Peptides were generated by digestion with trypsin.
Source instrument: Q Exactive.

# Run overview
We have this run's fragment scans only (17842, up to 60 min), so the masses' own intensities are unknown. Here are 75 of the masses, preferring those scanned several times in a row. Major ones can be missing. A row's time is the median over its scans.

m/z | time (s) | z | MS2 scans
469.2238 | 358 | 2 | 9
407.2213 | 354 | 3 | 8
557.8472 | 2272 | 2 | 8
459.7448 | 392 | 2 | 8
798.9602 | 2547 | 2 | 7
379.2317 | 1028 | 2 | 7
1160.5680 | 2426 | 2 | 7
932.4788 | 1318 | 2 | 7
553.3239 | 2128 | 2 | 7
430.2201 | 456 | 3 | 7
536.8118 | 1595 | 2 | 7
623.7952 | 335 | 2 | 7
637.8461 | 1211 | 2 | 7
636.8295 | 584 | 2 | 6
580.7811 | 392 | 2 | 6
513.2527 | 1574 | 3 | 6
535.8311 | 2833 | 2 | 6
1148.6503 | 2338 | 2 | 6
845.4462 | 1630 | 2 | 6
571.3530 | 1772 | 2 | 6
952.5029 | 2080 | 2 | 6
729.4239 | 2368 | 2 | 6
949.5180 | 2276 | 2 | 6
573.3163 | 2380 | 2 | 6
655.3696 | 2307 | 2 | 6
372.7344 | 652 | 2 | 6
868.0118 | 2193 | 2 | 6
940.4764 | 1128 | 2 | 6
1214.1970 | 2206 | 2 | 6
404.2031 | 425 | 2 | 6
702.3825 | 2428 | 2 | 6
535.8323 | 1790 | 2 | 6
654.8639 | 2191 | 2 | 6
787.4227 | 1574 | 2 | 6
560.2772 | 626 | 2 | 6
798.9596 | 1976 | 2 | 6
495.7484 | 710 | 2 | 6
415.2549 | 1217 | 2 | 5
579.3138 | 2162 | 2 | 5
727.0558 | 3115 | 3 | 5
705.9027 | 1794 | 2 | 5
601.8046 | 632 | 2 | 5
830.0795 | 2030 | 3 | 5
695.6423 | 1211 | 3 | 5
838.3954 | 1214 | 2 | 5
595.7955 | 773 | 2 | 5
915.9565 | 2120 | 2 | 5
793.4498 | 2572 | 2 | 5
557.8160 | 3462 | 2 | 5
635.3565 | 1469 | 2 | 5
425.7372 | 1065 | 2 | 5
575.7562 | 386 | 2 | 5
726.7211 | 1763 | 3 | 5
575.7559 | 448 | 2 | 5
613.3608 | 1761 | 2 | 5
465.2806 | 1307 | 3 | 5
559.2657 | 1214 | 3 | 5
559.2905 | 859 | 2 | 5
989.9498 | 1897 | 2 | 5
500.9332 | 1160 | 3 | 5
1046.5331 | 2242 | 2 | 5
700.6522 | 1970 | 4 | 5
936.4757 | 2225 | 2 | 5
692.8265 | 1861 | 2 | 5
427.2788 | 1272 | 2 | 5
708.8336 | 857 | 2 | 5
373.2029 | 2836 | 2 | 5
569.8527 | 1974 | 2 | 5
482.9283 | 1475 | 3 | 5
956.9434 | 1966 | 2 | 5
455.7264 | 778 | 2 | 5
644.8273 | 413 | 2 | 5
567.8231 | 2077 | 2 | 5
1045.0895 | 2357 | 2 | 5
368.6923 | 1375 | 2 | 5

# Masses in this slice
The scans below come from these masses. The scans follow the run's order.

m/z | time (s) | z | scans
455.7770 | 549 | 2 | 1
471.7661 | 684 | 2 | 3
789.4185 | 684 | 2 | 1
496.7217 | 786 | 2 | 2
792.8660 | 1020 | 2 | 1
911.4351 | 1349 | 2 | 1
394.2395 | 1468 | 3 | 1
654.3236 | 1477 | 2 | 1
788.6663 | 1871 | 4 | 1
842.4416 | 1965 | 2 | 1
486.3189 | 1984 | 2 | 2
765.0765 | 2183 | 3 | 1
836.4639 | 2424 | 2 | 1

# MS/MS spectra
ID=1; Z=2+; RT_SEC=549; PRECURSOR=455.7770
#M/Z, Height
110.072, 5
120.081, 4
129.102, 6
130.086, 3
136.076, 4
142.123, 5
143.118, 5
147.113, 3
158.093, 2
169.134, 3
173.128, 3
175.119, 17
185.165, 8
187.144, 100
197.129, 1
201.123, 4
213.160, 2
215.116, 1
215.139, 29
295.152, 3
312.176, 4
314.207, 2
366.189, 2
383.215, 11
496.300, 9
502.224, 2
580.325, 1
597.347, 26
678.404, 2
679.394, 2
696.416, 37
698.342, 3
Proposed sequence: TIVTIAHR
Match probability: 0.95
Peak identities: 187.144 a2, 696.416 y6, 215.139 b2, 597.347 y5, 175.119 y1, 383.215 y3, 496.300 y4, 185.165 int. IV-CO, 110.072 imm(H), 201.123 int. VT, 312.176 y2, 173.128 int. VT-CO, 295.152 y2-NH3, 366.189 y3-NH3, 679.394 y6-NH3, 158.093 y1-NH3, 678.404 y6-H2O, 314.207 b3, 213.160 int. IV, 197.129 b2-H2O, 580.325 y5-NH3

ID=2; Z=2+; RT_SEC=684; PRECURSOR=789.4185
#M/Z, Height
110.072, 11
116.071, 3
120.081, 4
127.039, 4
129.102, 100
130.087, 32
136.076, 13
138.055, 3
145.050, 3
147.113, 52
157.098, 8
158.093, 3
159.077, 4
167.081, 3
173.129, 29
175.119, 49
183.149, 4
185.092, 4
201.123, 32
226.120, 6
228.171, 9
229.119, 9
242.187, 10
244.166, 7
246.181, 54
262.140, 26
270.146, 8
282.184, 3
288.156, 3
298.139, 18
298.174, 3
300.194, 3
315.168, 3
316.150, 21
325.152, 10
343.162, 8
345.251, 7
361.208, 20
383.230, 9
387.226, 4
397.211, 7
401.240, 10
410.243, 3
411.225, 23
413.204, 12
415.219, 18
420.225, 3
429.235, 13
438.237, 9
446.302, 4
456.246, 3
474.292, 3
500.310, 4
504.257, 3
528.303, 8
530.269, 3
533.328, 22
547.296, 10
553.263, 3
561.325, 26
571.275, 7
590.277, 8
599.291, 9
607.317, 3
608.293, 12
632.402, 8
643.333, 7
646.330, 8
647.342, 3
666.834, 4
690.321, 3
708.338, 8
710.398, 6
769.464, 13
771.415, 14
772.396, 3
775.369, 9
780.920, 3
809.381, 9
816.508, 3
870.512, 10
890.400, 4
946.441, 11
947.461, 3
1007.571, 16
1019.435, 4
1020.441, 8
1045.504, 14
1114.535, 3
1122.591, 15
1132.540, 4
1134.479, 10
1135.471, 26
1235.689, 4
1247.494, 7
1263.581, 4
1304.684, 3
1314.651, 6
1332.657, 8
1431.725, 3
Proposed sequence: TGPSLDHTHVSTVVK
Match probability: 0.99
Peak identities: 129.102 y1-H2O, 246.181 y2, 147.113 y1, 130.087 y1-NH3, 533.328 y5, 316.150 int. SLD, 298.139 int. SLD-H2O, 1007.571 y9, 1122.591 y10, 1045.504 b10, 769.464 y7, 608.293 b12-H2O^2, 413.204 int. PSLD, 946.441 b9, 110.072 imm(H), 325.152 b4-H2O, 870.512 y8, 228.171 y2-H2O, 809.381 b8, 438.237 b5-H2O, 1332.657 b13, 632.402 y6, 343.162 b4, 708.338 b7, 270.146 int. VST-H2O, 345.251 y3, 571.275 b6, 1314.651 b13-H2O, 387.226 int. VSTV, 1235.689 y11, 1132.540 b11, 159.077 b2, 446.302 y4, 666.834 b13^2, 288.156 int. VST, 690.321 b7-H2O, 1431.725 b14, 1114.535 b11-H2O, 1304.684 y12-H2O, 780.920 parent-NH3^2, 553.263 b6-H2O, 300.194 int. TVV, 282.184 int. TVV-H2O, 456.246 b5, 315.168 a4

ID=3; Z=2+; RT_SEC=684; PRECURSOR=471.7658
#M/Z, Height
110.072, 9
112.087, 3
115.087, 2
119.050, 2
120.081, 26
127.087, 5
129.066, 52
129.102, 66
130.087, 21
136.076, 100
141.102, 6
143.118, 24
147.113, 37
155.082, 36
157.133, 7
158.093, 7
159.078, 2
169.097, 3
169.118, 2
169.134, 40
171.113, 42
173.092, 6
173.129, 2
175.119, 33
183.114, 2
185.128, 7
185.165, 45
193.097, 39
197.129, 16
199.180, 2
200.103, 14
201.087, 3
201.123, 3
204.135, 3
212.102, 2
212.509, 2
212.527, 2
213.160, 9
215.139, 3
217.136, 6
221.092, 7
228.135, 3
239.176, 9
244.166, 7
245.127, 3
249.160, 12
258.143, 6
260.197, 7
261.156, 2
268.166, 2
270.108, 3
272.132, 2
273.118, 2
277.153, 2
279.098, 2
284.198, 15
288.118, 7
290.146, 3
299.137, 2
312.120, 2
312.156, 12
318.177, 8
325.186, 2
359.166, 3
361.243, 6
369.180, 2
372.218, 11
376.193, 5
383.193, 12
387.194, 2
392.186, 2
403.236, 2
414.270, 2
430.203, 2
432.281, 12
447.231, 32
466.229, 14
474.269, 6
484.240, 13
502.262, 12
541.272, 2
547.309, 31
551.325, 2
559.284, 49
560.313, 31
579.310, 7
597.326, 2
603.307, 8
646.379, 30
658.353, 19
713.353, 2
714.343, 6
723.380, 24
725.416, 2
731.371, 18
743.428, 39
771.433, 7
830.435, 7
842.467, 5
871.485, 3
Proposed sequence: AGAPVDATIK
Match probability: 0.99
Peak identities: 129.102 y1-H2O, 129.066 b2, 743.428 y7, 147.113 y1, 547.309 y5, 646.379 y6, 130.087 y1-NH3, 200.103 b3, 484.240 int. PVDAT, 383.193 int. APVD, 312.156 int. PVD, 432.281 y4, 372.218 y7^2, 260.197 y2, 288.118 int. DAT, 361.243 y3, 871.485 y9, 270.108 int. DAT-H2O, 597.326 int. PVDATI, 725.416 y7-H2O, 414.270 y4-H2O, 325.186 int. GAPV, 268.166 int. APV

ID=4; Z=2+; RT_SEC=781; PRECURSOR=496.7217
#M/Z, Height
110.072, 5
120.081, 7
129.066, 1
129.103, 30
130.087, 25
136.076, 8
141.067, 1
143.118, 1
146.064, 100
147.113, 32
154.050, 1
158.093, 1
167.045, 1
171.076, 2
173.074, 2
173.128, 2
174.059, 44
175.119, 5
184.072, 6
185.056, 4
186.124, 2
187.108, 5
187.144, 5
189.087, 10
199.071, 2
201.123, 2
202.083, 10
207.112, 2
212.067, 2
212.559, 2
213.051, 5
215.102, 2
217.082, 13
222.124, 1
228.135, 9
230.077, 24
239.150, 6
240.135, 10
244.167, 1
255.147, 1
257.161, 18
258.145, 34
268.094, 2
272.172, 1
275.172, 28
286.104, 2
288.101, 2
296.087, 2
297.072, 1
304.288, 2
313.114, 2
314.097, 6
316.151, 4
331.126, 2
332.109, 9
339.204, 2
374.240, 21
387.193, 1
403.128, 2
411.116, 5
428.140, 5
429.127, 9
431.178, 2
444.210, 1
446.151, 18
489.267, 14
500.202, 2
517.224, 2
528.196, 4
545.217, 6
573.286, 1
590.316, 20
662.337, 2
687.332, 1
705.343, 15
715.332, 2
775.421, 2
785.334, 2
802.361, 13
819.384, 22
Proposed sequence: [Acetyl]-MNDTDVQK
Match probability: 0.99
Peak identities: 146.064 a1, 174.059 b1, 258.145 y2-NH3, 147.113 y1, 129.103 y1-H2O, 275.172 y2, 130.087 y1-NH3, 230.077 int. ND, 819.384 y7, 374.240 y3, 590.316 y5, 257.161 y2-H2O, 446.151 int. NDTD, 705.343 y6, 489.267 y4, 802.361 y7-NH3, 217.082 int. DT, 202.083 int. ND-CO, 189.087 int. DT-CO, 332.109 int. DTD, 228.135 int. VQ, 314.097 int. DTD-H2O, 187.108 int. DV-CO, 316.151 int. TDV, 431.178 int. DTDV, 313.114 int. NDT-H2O, 215.102 int. DV, 199.071 int. DT-H2O, 288.101 b2, 403.128 b3, 331.126 int. NDT, 573.286 y5-NH3, 687.332 y6-H2O, 444.210 int. TDVQ

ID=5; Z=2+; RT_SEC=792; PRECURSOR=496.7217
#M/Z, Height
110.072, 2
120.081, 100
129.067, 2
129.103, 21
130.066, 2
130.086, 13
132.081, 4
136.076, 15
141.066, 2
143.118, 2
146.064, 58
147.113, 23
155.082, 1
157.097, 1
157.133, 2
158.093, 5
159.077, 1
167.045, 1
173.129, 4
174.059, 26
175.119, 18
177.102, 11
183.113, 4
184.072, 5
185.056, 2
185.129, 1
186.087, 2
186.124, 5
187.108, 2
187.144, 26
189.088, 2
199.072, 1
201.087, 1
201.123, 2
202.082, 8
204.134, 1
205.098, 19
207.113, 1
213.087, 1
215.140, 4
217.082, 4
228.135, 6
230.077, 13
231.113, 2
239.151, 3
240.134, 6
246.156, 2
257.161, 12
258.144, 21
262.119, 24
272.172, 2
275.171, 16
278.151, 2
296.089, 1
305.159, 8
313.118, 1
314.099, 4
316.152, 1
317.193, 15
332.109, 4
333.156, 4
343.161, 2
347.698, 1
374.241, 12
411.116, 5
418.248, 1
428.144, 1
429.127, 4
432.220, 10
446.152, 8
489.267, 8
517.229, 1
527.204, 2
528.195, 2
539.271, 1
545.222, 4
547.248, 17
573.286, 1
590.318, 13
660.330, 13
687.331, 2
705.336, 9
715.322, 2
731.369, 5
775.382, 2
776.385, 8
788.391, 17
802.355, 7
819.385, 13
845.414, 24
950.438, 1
Same precursor as scan 4 and at about the same time. The peaks in common include that scan's b1, y1, y2, y3, y4, y5, y6 and y7.
Proposed sequence: [Acetyl]-MNDTDVQK
Match probability: 0.99
Peak identities: 146.064 a1, 174.059 b1, 147.113 y1, 129.103 y1-H2O, 258.144 y2-NH3, 275.171 y2, 590.318 y5, 130.086 y1-NH3, 819.385 y7, 374.241 y3, 257.161 y2-H2O, 705.336 y6, 489.267 y4, 446.152 int. NDTD, 802.355 y7-NH3, 314.099 int. DTD-H2O, 332.109 int. DTD, 343.161 int. DVQ, 687.331 y6-H2O, 316.152 int. TDV, 573.286 y5-NH3

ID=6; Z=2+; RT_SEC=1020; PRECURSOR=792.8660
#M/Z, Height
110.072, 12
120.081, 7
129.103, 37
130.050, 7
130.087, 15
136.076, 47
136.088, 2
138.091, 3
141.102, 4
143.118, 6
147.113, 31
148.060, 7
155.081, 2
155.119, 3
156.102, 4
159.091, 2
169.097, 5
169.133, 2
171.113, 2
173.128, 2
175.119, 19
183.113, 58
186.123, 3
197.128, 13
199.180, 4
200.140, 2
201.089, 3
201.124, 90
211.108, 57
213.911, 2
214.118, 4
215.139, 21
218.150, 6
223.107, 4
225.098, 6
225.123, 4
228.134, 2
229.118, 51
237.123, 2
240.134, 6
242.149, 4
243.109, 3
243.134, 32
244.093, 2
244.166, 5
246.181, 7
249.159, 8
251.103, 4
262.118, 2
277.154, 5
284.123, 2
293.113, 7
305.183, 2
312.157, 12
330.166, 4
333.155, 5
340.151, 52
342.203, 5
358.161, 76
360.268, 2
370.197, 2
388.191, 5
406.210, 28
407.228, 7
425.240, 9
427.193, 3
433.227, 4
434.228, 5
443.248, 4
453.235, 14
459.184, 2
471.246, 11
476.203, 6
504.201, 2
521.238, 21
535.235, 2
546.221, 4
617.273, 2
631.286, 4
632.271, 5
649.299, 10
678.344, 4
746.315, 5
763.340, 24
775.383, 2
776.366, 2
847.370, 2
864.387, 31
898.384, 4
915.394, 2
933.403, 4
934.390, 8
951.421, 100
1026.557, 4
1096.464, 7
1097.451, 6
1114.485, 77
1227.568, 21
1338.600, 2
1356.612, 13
Proposed sequence: EVELYSTNQDC[Carbamidomethyl]VK
Match probability: 0.99
Peak identities: 951.421 y8, 201.124 a2, 1114.485 y9, 358.161 b3, 211.108 b2-H2O, 340.151 b3-H2O, 229.118 b2, 136.076 imm(Y), 129.103 y1-H2O, 243.134 int. EL, 147.113 y1, 864.387 y7, 406.210 y3, 763.340 y6, 1227.568 y10, 215.139 int. EL-CO, 521.238 y4, 130.087 y1-NH3, 453.235 b4-H2O, 1356.612 y11, 471.246 b4, 649.299 y5, 249.159 int. LY-CO, 934.390 y8-NH3, 246.181 y2, 1096.464 y9-H2O, 1097.451 y9-NH3, 632.271 y5-NH3, 342.203 int. VEL, 277.154 int. LY, 746.315 y6-NH3, 225.123 int. EL-H2O, 443.248 a4, 631.286 y5-H2O, 251.103 int. YS, 933.403 y8-H2O, 330.166 a3, 223.107 int. YS-CO, 243.109 int. NQ, 1338.600 y11-H2O, 459.184 int. TNQD, 244.093 int. QD, 847.370 y7-NH3

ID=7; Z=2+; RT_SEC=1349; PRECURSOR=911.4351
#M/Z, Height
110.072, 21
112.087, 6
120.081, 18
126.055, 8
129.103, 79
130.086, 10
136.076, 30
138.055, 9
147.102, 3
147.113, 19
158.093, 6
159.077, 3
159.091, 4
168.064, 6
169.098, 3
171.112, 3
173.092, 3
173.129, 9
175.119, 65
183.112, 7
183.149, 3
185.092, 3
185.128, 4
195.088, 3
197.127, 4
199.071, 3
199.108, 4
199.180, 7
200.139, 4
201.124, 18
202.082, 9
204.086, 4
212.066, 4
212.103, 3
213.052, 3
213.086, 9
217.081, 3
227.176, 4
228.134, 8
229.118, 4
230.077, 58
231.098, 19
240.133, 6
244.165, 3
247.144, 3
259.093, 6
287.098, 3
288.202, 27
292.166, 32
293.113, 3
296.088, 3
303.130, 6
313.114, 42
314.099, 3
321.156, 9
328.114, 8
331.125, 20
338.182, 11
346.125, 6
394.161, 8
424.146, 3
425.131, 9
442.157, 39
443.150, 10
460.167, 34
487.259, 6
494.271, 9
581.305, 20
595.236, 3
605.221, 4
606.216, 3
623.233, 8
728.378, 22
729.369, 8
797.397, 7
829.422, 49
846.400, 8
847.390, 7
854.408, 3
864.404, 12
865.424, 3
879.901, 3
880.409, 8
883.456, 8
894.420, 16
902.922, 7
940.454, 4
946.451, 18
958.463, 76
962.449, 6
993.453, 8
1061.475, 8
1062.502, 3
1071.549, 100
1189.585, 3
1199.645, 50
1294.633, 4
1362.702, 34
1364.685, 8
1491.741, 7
Proposed sequence: NDTEYKLETFSGVYR
Match probability: 0.99
Peak identities: 1071.549 y9, 958.463 y8, 175.119 y1, 230.077 b2, 1199.645 y10, 829.422 y7, 313.114 b3-H2O, 442.157 b4-H2O, 460.167 b4, 1362.702 y11, 292.166 int. YK, 136.076 imm(Y), 728.378 y6, 331.125 b3, 581.305 y5, 231.098 int. TE, 120.081 imm(F), 864.404 b7, 338.182 y2, 321.156 y2-NH3, 494.271 y4, 202.082 a2, 213.086 int. TE-H2O, 846.400 b7-H2O, 394.161 int. TEY, 328.114 int. DTE-H2O, 993.453 b8, 623.233 b5, 902.922 parent-NH3^2, 1491.741 y12, 847.390 b7-NH3, 346.125 int. DTE, 303.130 a3, 158.093 y1-NH3, 112.087 imm(R-NH3), 940.454 y8-H2O, 605.221 b5-H2O, 212.066 b2-H2O, 217.081 int. DT, 314.099 b3-NH3, 595.236 a5, 213.052 b2-NH3, 293.113 int. EY, 199.071 int. DT-H2O, 854.408 y14^2

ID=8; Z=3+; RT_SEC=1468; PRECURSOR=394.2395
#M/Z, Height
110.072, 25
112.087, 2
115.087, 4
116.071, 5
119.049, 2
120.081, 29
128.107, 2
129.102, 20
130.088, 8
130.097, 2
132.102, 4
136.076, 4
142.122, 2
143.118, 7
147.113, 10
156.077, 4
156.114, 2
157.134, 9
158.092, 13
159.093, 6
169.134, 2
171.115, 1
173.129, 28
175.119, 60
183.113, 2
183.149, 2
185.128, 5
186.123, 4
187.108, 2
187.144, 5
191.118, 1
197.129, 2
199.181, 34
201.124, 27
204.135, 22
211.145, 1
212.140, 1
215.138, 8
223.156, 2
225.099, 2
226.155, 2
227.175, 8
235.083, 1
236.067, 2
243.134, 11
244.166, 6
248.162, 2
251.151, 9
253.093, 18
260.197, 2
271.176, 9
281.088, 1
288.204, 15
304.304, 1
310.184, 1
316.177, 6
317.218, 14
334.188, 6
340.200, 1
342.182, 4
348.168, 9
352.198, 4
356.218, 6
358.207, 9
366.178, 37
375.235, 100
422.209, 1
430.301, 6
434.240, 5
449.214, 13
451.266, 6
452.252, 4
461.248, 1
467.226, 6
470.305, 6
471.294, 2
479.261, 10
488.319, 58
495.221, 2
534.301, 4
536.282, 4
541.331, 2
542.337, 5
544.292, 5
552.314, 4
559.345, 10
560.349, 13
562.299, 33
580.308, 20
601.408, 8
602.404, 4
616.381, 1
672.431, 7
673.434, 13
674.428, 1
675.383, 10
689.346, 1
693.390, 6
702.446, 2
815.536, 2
Proposed sequence: LDHLTILSLR
Match probability: 0.99
Peak identities: 375.235 y3, 175.119 y1, 488.319 y4, 366.178 b3, 199.181 int. IL-CO, 562.299 b5-H2O, 201.124 a2, 110.072 imm(H), 580.308 b5, 253.093 int. DH, 288.204 y2, 158.092 y1-NH3, 479.261 b4, 675.383 b6-H2O, 348.168 b3-H2O, 271.176 y2-NH3, 251.151 int. HL, 358.207 y3-NH3, 215.138 int. LT, 227.175 int. IL, 601.408 y5, 334.188 int. HLT-H2O, 470.305 y4-H2O, 467.226 int. DHLT, 693.390 b6, 451.266 a4, 187.144 int. LT-CO, 552.314 a5, 352.198 int. HLT, 815.536 y7, 471.294 y4-NH3, 223.156 int. HL-CO, 112.087 imm(R-NH3), 225.099 int. DH-CO, 197.129 int. LT-H2O, 702.446 y6, 461.248 b4-H2O

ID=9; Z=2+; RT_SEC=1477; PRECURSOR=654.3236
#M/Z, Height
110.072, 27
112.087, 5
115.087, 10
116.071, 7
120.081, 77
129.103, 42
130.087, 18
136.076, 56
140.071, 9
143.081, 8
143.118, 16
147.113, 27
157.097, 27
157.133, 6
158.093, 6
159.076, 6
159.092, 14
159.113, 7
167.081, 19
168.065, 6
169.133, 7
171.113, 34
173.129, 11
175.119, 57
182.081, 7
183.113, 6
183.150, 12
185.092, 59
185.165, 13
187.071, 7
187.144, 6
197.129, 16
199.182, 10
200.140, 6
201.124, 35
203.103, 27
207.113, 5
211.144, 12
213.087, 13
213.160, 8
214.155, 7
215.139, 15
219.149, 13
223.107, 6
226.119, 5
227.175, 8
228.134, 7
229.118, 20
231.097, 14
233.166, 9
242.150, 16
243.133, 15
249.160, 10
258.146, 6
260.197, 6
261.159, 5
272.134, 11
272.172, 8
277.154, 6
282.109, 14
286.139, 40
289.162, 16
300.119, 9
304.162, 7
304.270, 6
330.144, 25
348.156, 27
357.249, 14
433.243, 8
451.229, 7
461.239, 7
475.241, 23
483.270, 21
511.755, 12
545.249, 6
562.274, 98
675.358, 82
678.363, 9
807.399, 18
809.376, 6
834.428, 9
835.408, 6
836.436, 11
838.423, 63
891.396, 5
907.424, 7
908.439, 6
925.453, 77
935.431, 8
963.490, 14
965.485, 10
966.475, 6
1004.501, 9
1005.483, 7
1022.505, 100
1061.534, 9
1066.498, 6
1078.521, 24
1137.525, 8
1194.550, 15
Proposed sequence: LGDPSYLSWNR
Match probability: 0.50
Other contenders: IGDPSYLSWNR 0.50
The I/L forms fit the peaks equally well.
Peak identities (best match): 1022.505 y8, 562.274 y4, 675.358 y5, 925.453 y7, 838.423 y6, 185.092 int. PS, 175.119 y1, 136.076 imm(Y), 286.139 b3, 201.124 int. LS, 171.113 b2, 157.097 int. PS-CO, 348.156 int. PSY, 330.144 int. PSY-H2O, 475.241 y3, 167.081 int. PS-H2O, 143.118 a2, 289.162 y2, 1194.550 y10, 159.092 imm(W), 282.109 int. DPS-H2O, 213.087 int. DP, 511.755 y8^2, 272.134 y2-NH3, 173.129 int. LS-CO, 249.160 int. YL-CO, 300.119 int. DPS, 1004.501 y8-H2O, 1137.525 y9, 1005.483 y8-NH3, 461.239 int. PSYL, 277.154 int. YL, 183.113 int. LS-H2O, 545.249 y4-NH3, 258.146 a3, 158.093 y1-NH3, 112.087 imm(R-NH3)
Probable second peptide in the scan: TEDGVENLFER (2+, m/z 654.80): 231.097 b2, 304.162 y2, 451.229 y3, 807.399 y6, 963.490 y8, 1078.521 y9

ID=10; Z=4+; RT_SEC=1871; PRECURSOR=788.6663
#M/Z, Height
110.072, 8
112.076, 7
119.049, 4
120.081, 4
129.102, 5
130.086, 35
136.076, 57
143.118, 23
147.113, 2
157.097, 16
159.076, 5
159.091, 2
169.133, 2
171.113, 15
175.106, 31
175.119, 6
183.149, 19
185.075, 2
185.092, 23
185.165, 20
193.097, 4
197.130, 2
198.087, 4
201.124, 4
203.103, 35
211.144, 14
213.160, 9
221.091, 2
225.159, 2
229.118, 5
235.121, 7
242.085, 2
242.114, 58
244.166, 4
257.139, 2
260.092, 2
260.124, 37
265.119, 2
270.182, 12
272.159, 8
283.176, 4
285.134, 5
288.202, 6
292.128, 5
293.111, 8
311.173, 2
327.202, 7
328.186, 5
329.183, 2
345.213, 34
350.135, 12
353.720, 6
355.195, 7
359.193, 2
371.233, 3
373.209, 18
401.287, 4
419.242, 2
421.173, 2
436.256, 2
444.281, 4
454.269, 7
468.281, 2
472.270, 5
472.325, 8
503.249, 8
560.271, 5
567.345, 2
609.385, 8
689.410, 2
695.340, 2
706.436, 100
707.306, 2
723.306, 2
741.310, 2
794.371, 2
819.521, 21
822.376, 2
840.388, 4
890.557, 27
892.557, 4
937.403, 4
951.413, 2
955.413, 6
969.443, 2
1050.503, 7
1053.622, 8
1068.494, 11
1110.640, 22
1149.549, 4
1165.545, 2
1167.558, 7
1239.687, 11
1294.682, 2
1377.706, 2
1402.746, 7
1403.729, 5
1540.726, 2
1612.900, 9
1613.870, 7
Proposed sequence: no reliable match

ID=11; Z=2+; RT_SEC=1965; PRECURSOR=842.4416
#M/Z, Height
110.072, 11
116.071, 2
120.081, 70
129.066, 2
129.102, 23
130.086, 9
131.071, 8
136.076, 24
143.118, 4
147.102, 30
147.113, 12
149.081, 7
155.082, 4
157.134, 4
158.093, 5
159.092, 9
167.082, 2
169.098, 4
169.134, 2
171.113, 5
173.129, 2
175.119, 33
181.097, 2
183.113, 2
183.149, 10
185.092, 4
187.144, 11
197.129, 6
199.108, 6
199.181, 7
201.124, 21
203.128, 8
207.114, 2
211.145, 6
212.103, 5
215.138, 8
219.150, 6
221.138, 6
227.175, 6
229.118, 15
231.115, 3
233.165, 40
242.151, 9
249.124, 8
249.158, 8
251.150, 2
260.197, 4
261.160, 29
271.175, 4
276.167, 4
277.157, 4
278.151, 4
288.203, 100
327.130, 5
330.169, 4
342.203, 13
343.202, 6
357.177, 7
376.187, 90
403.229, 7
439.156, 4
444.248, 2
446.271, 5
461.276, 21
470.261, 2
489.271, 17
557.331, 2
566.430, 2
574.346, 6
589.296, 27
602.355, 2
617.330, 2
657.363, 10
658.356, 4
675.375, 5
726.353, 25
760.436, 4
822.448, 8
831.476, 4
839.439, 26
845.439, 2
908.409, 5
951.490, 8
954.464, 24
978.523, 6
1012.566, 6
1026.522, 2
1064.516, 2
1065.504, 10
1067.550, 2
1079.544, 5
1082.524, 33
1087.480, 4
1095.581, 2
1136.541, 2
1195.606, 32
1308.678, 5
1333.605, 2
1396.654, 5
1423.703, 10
Proposed sequence: FLDILQDLHGEDLR
Match probability: 0.50
Other contenders: FLDILQDLHGEDIR 0.50
The I/L forms fit the peaks equally well.
Peak identities (best match): 288.203 y2, 376.187 b3, 120.081 imm(F), 233.165 a2, 175.119 y1, 1082.524 y9, 1195.606 y10, 261.160 b2, 589.296 y5, 839.439 y7, 726.353 y6, 954.464 y8, 201.124 int. LD-CO, 461.276 a4, 489.271 b4, 229.118 int. LD, 342.203 int. LDI, 110.072 imm(H), 1065.504 y9-NH3, 242.151 int. LQ, 403.229 y3, 357.177 int. LQD, 199.181 int. IL-CO, 227.175 int. IL, 158.093 y1-NH3, 439.156 int. HGED, 271.175 y2-NH3, 470.261 int. DILQ, 1064.516 y9-H2O, 602.355 b5, 845.439 b7, 1095.581 b9, 251.150 int. LH

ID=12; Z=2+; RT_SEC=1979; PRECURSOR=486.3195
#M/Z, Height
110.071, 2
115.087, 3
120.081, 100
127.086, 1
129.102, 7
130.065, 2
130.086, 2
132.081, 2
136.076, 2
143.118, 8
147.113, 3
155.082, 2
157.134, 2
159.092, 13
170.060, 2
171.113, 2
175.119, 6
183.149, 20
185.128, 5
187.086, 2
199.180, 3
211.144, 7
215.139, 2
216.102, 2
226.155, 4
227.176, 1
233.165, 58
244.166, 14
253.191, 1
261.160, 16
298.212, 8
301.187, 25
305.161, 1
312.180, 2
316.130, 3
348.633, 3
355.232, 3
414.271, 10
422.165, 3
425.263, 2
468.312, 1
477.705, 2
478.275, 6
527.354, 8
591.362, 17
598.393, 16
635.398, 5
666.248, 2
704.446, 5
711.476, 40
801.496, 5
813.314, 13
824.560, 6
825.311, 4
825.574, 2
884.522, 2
Proposed sequence: FLLALLGPK
Match probability: 0.99
Peak identities: 120.081 imm(F), 233.165 a2, 711.476 y7, 301.187 y3, 598.393 y6, 261.160 b2, 244.166 y2, 414.271 y4, 298.212 int. LLA, 527.354 y5, 129.102 y1-H2O, 824.560 y8, 185.128 int. LA, 226.155 y2-H2O, 355.232 int. ALLG, 199.180 int. LL-CO, 147.113 y1, 157.134 int. LA-CO, 130.086 y1-NH3, 155.082 int. GP, 227.176 int. LL, 127.086 int. GP-CO
Probable second peptide in the scan: GLPILGVFR (2+, m/z 486.30): 171.113 b2, 175.119 y1, 478.275 y4, 591.362 y5, 704.446 y6, 801.496 y7

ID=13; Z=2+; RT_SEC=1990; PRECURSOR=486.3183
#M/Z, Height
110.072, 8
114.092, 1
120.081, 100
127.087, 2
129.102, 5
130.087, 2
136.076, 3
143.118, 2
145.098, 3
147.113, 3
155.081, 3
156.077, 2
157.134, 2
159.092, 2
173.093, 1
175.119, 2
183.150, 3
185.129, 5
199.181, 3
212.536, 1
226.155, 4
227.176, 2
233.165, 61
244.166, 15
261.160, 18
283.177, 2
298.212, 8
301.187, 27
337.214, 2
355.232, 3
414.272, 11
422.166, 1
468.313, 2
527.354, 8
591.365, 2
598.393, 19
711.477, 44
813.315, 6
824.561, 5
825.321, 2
Same precursor as scan 12 and at about the same time. Shared peaks include that scan's y1, y2, y3, y4, y5, y6, y7 and y8.
Proposed sequence: FLLALLGPK
Match probability: 0.99
Peak identities: 120.081 imm(F), 233.165 a2, 711.477 y7, 301.187 y3, 598.393 y6, 261.160 b2, 244.166 y2, 414.272 y4, 298.212 int. LLA, 527.354 y5, 824.561 y8, 185.129 int. LA, 129.102 y1-H2O, 226.155 y2-H2O, 355.232 int. ALLG, 147.113 y1, 199.181 int. LL-CO, 155.081 int. GP, 127.087 int. GP-CO, 283.177 y3-H2O, 227.176 int. LL, 157.134 int. LA-CO, 130.087 y1-NH3

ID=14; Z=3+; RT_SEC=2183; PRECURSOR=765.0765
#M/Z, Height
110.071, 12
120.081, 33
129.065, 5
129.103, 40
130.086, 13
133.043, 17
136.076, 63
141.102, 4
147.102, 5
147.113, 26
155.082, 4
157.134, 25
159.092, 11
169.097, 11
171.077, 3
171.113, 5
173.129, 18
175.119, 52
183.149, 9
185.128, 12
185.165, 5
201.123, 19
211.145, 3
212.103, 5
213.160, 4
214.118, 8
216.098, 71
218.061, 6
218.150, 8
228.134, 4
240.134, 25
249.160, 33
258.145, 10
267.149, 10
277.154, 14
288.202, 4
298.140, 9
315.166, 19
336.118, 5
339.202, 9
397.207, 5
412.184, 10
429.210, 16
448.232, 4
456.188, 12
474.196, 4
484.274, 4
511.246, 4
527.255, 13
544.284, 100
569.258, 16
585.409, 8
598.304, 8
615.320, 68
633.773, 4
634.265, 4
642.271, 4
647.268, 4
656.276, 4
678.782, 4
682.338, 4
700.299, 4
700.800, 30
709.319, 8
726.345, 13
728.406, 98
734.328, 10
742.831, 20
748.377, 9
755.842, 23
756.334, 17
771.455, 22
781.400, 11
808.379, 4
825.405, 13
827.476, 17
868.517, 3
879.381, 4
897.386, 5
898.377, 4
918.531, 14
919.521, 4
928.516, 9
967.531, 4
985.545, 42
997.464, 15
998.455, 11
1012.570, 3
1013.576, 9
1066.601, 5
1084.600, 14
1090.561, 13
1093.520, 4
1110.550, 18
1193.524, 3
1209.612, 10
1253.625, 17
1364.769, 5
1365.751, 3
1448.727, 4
Proposed sequence: TNVNPAEVGDIVVGTVLAPGSQR
Match probability: 0.99
Peak identities: 544.284 y5, 728.406 y7, 216.098 b2, 615.320 y6, 175.119 y1, 985.545 y10, 240.134 int. VGT-H2O, 157.134 int. LA-CO, 315.166 b3, 201.123 int. TV, 173.129 int. TV-CO, 1110.550 b11, 827.476 y8, 569.258 int. PAEVGD, 429.210 b4, 997.464 b10, 1084.600 y11, 726.345 b7, 527.255 y5-NH3, 825.405 b8, 185.128 int. LA, 169.097 int. PA, 412.184 b4-NH3, 258.145 int. VGT, 1209.612 b12, 298.140 b3-NH3, 928.516 y9, 339.202 int. LAPG, 214.118 int. NV, 709.319 b7-NH3, 397.207 int. PAEV, 1066.601 y11-H2O, 212.103 int. NP, 185.165 int. IV-CO, 213.160 int. IV, 967.531 y10-H2O, 808.379 b8-NH3, 155.082 int. PG, 141.102 int. PA-CO, 1093.520 b11-NH3, 484.274 y10-H2O^2, 1448.727 b15-H2O

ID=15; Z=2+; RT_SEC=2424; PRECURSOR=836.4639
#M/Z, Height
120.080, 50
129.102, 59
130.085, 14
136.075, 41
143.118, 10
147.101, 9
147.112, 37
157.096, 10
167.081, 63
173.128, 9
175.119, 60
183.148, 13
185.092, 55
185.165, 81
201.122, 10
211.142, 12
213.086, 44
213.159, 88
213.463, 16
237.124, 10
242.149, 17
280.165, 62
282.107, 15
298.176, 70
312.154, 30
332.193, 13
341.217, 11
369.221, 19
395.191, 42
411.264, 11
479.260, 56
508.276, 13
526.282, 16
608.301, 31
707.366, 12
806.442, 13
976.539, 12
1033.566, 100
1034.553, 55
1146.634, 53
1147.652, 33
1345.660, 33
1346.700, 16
Proposed sequence: IDPSILGGLVVEFGQK
Match probability: 0.90
Peak identities: 1033.566 y10, 298.176 a3, 129.102 y1-H2O, 479.260 y4, 1146.634 y11, 120.080 imm(F), 395.191 b4-H2O, 147.112 y1, 608.301 y5, 526.282 b5, 130.085 y1-NH3, 332.193 y3, 508.276 b5-H2O, 806.442 y7, 707.366 y6, 976.539 y9, 341.217 int. ILGG, 201.122 a2

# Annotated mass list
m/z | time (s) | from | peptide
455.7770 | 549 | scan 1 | TIVTIAHR
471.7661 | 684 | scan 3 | AGAPVDATIK
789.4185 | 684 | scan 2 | TGPSLDHTHVSTVVK
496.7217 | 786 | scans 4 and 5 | [Acetyl]-MNDTDVQK
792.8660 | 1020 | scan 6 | EVELYSTNQDC[Carbamidomethyl]VK
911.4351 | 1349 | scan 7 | NDTEYKLETFSGVYR
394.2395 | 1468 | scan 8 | LDHLTILSLR
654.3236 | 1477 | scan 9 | LGDPSYLSWNR (I or L uncertain)
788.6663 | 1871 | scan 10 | unlabelled
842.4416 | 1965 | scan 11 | FLDILQDLHGEDLR (I or L uncertain)
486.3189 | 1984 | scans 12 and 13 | FLLALLGPK
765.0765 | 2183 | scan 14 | TNVNPAEVGDIVVGTVLAPGSQR
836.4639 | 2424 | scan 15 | IDPSILGGLVVEFGQK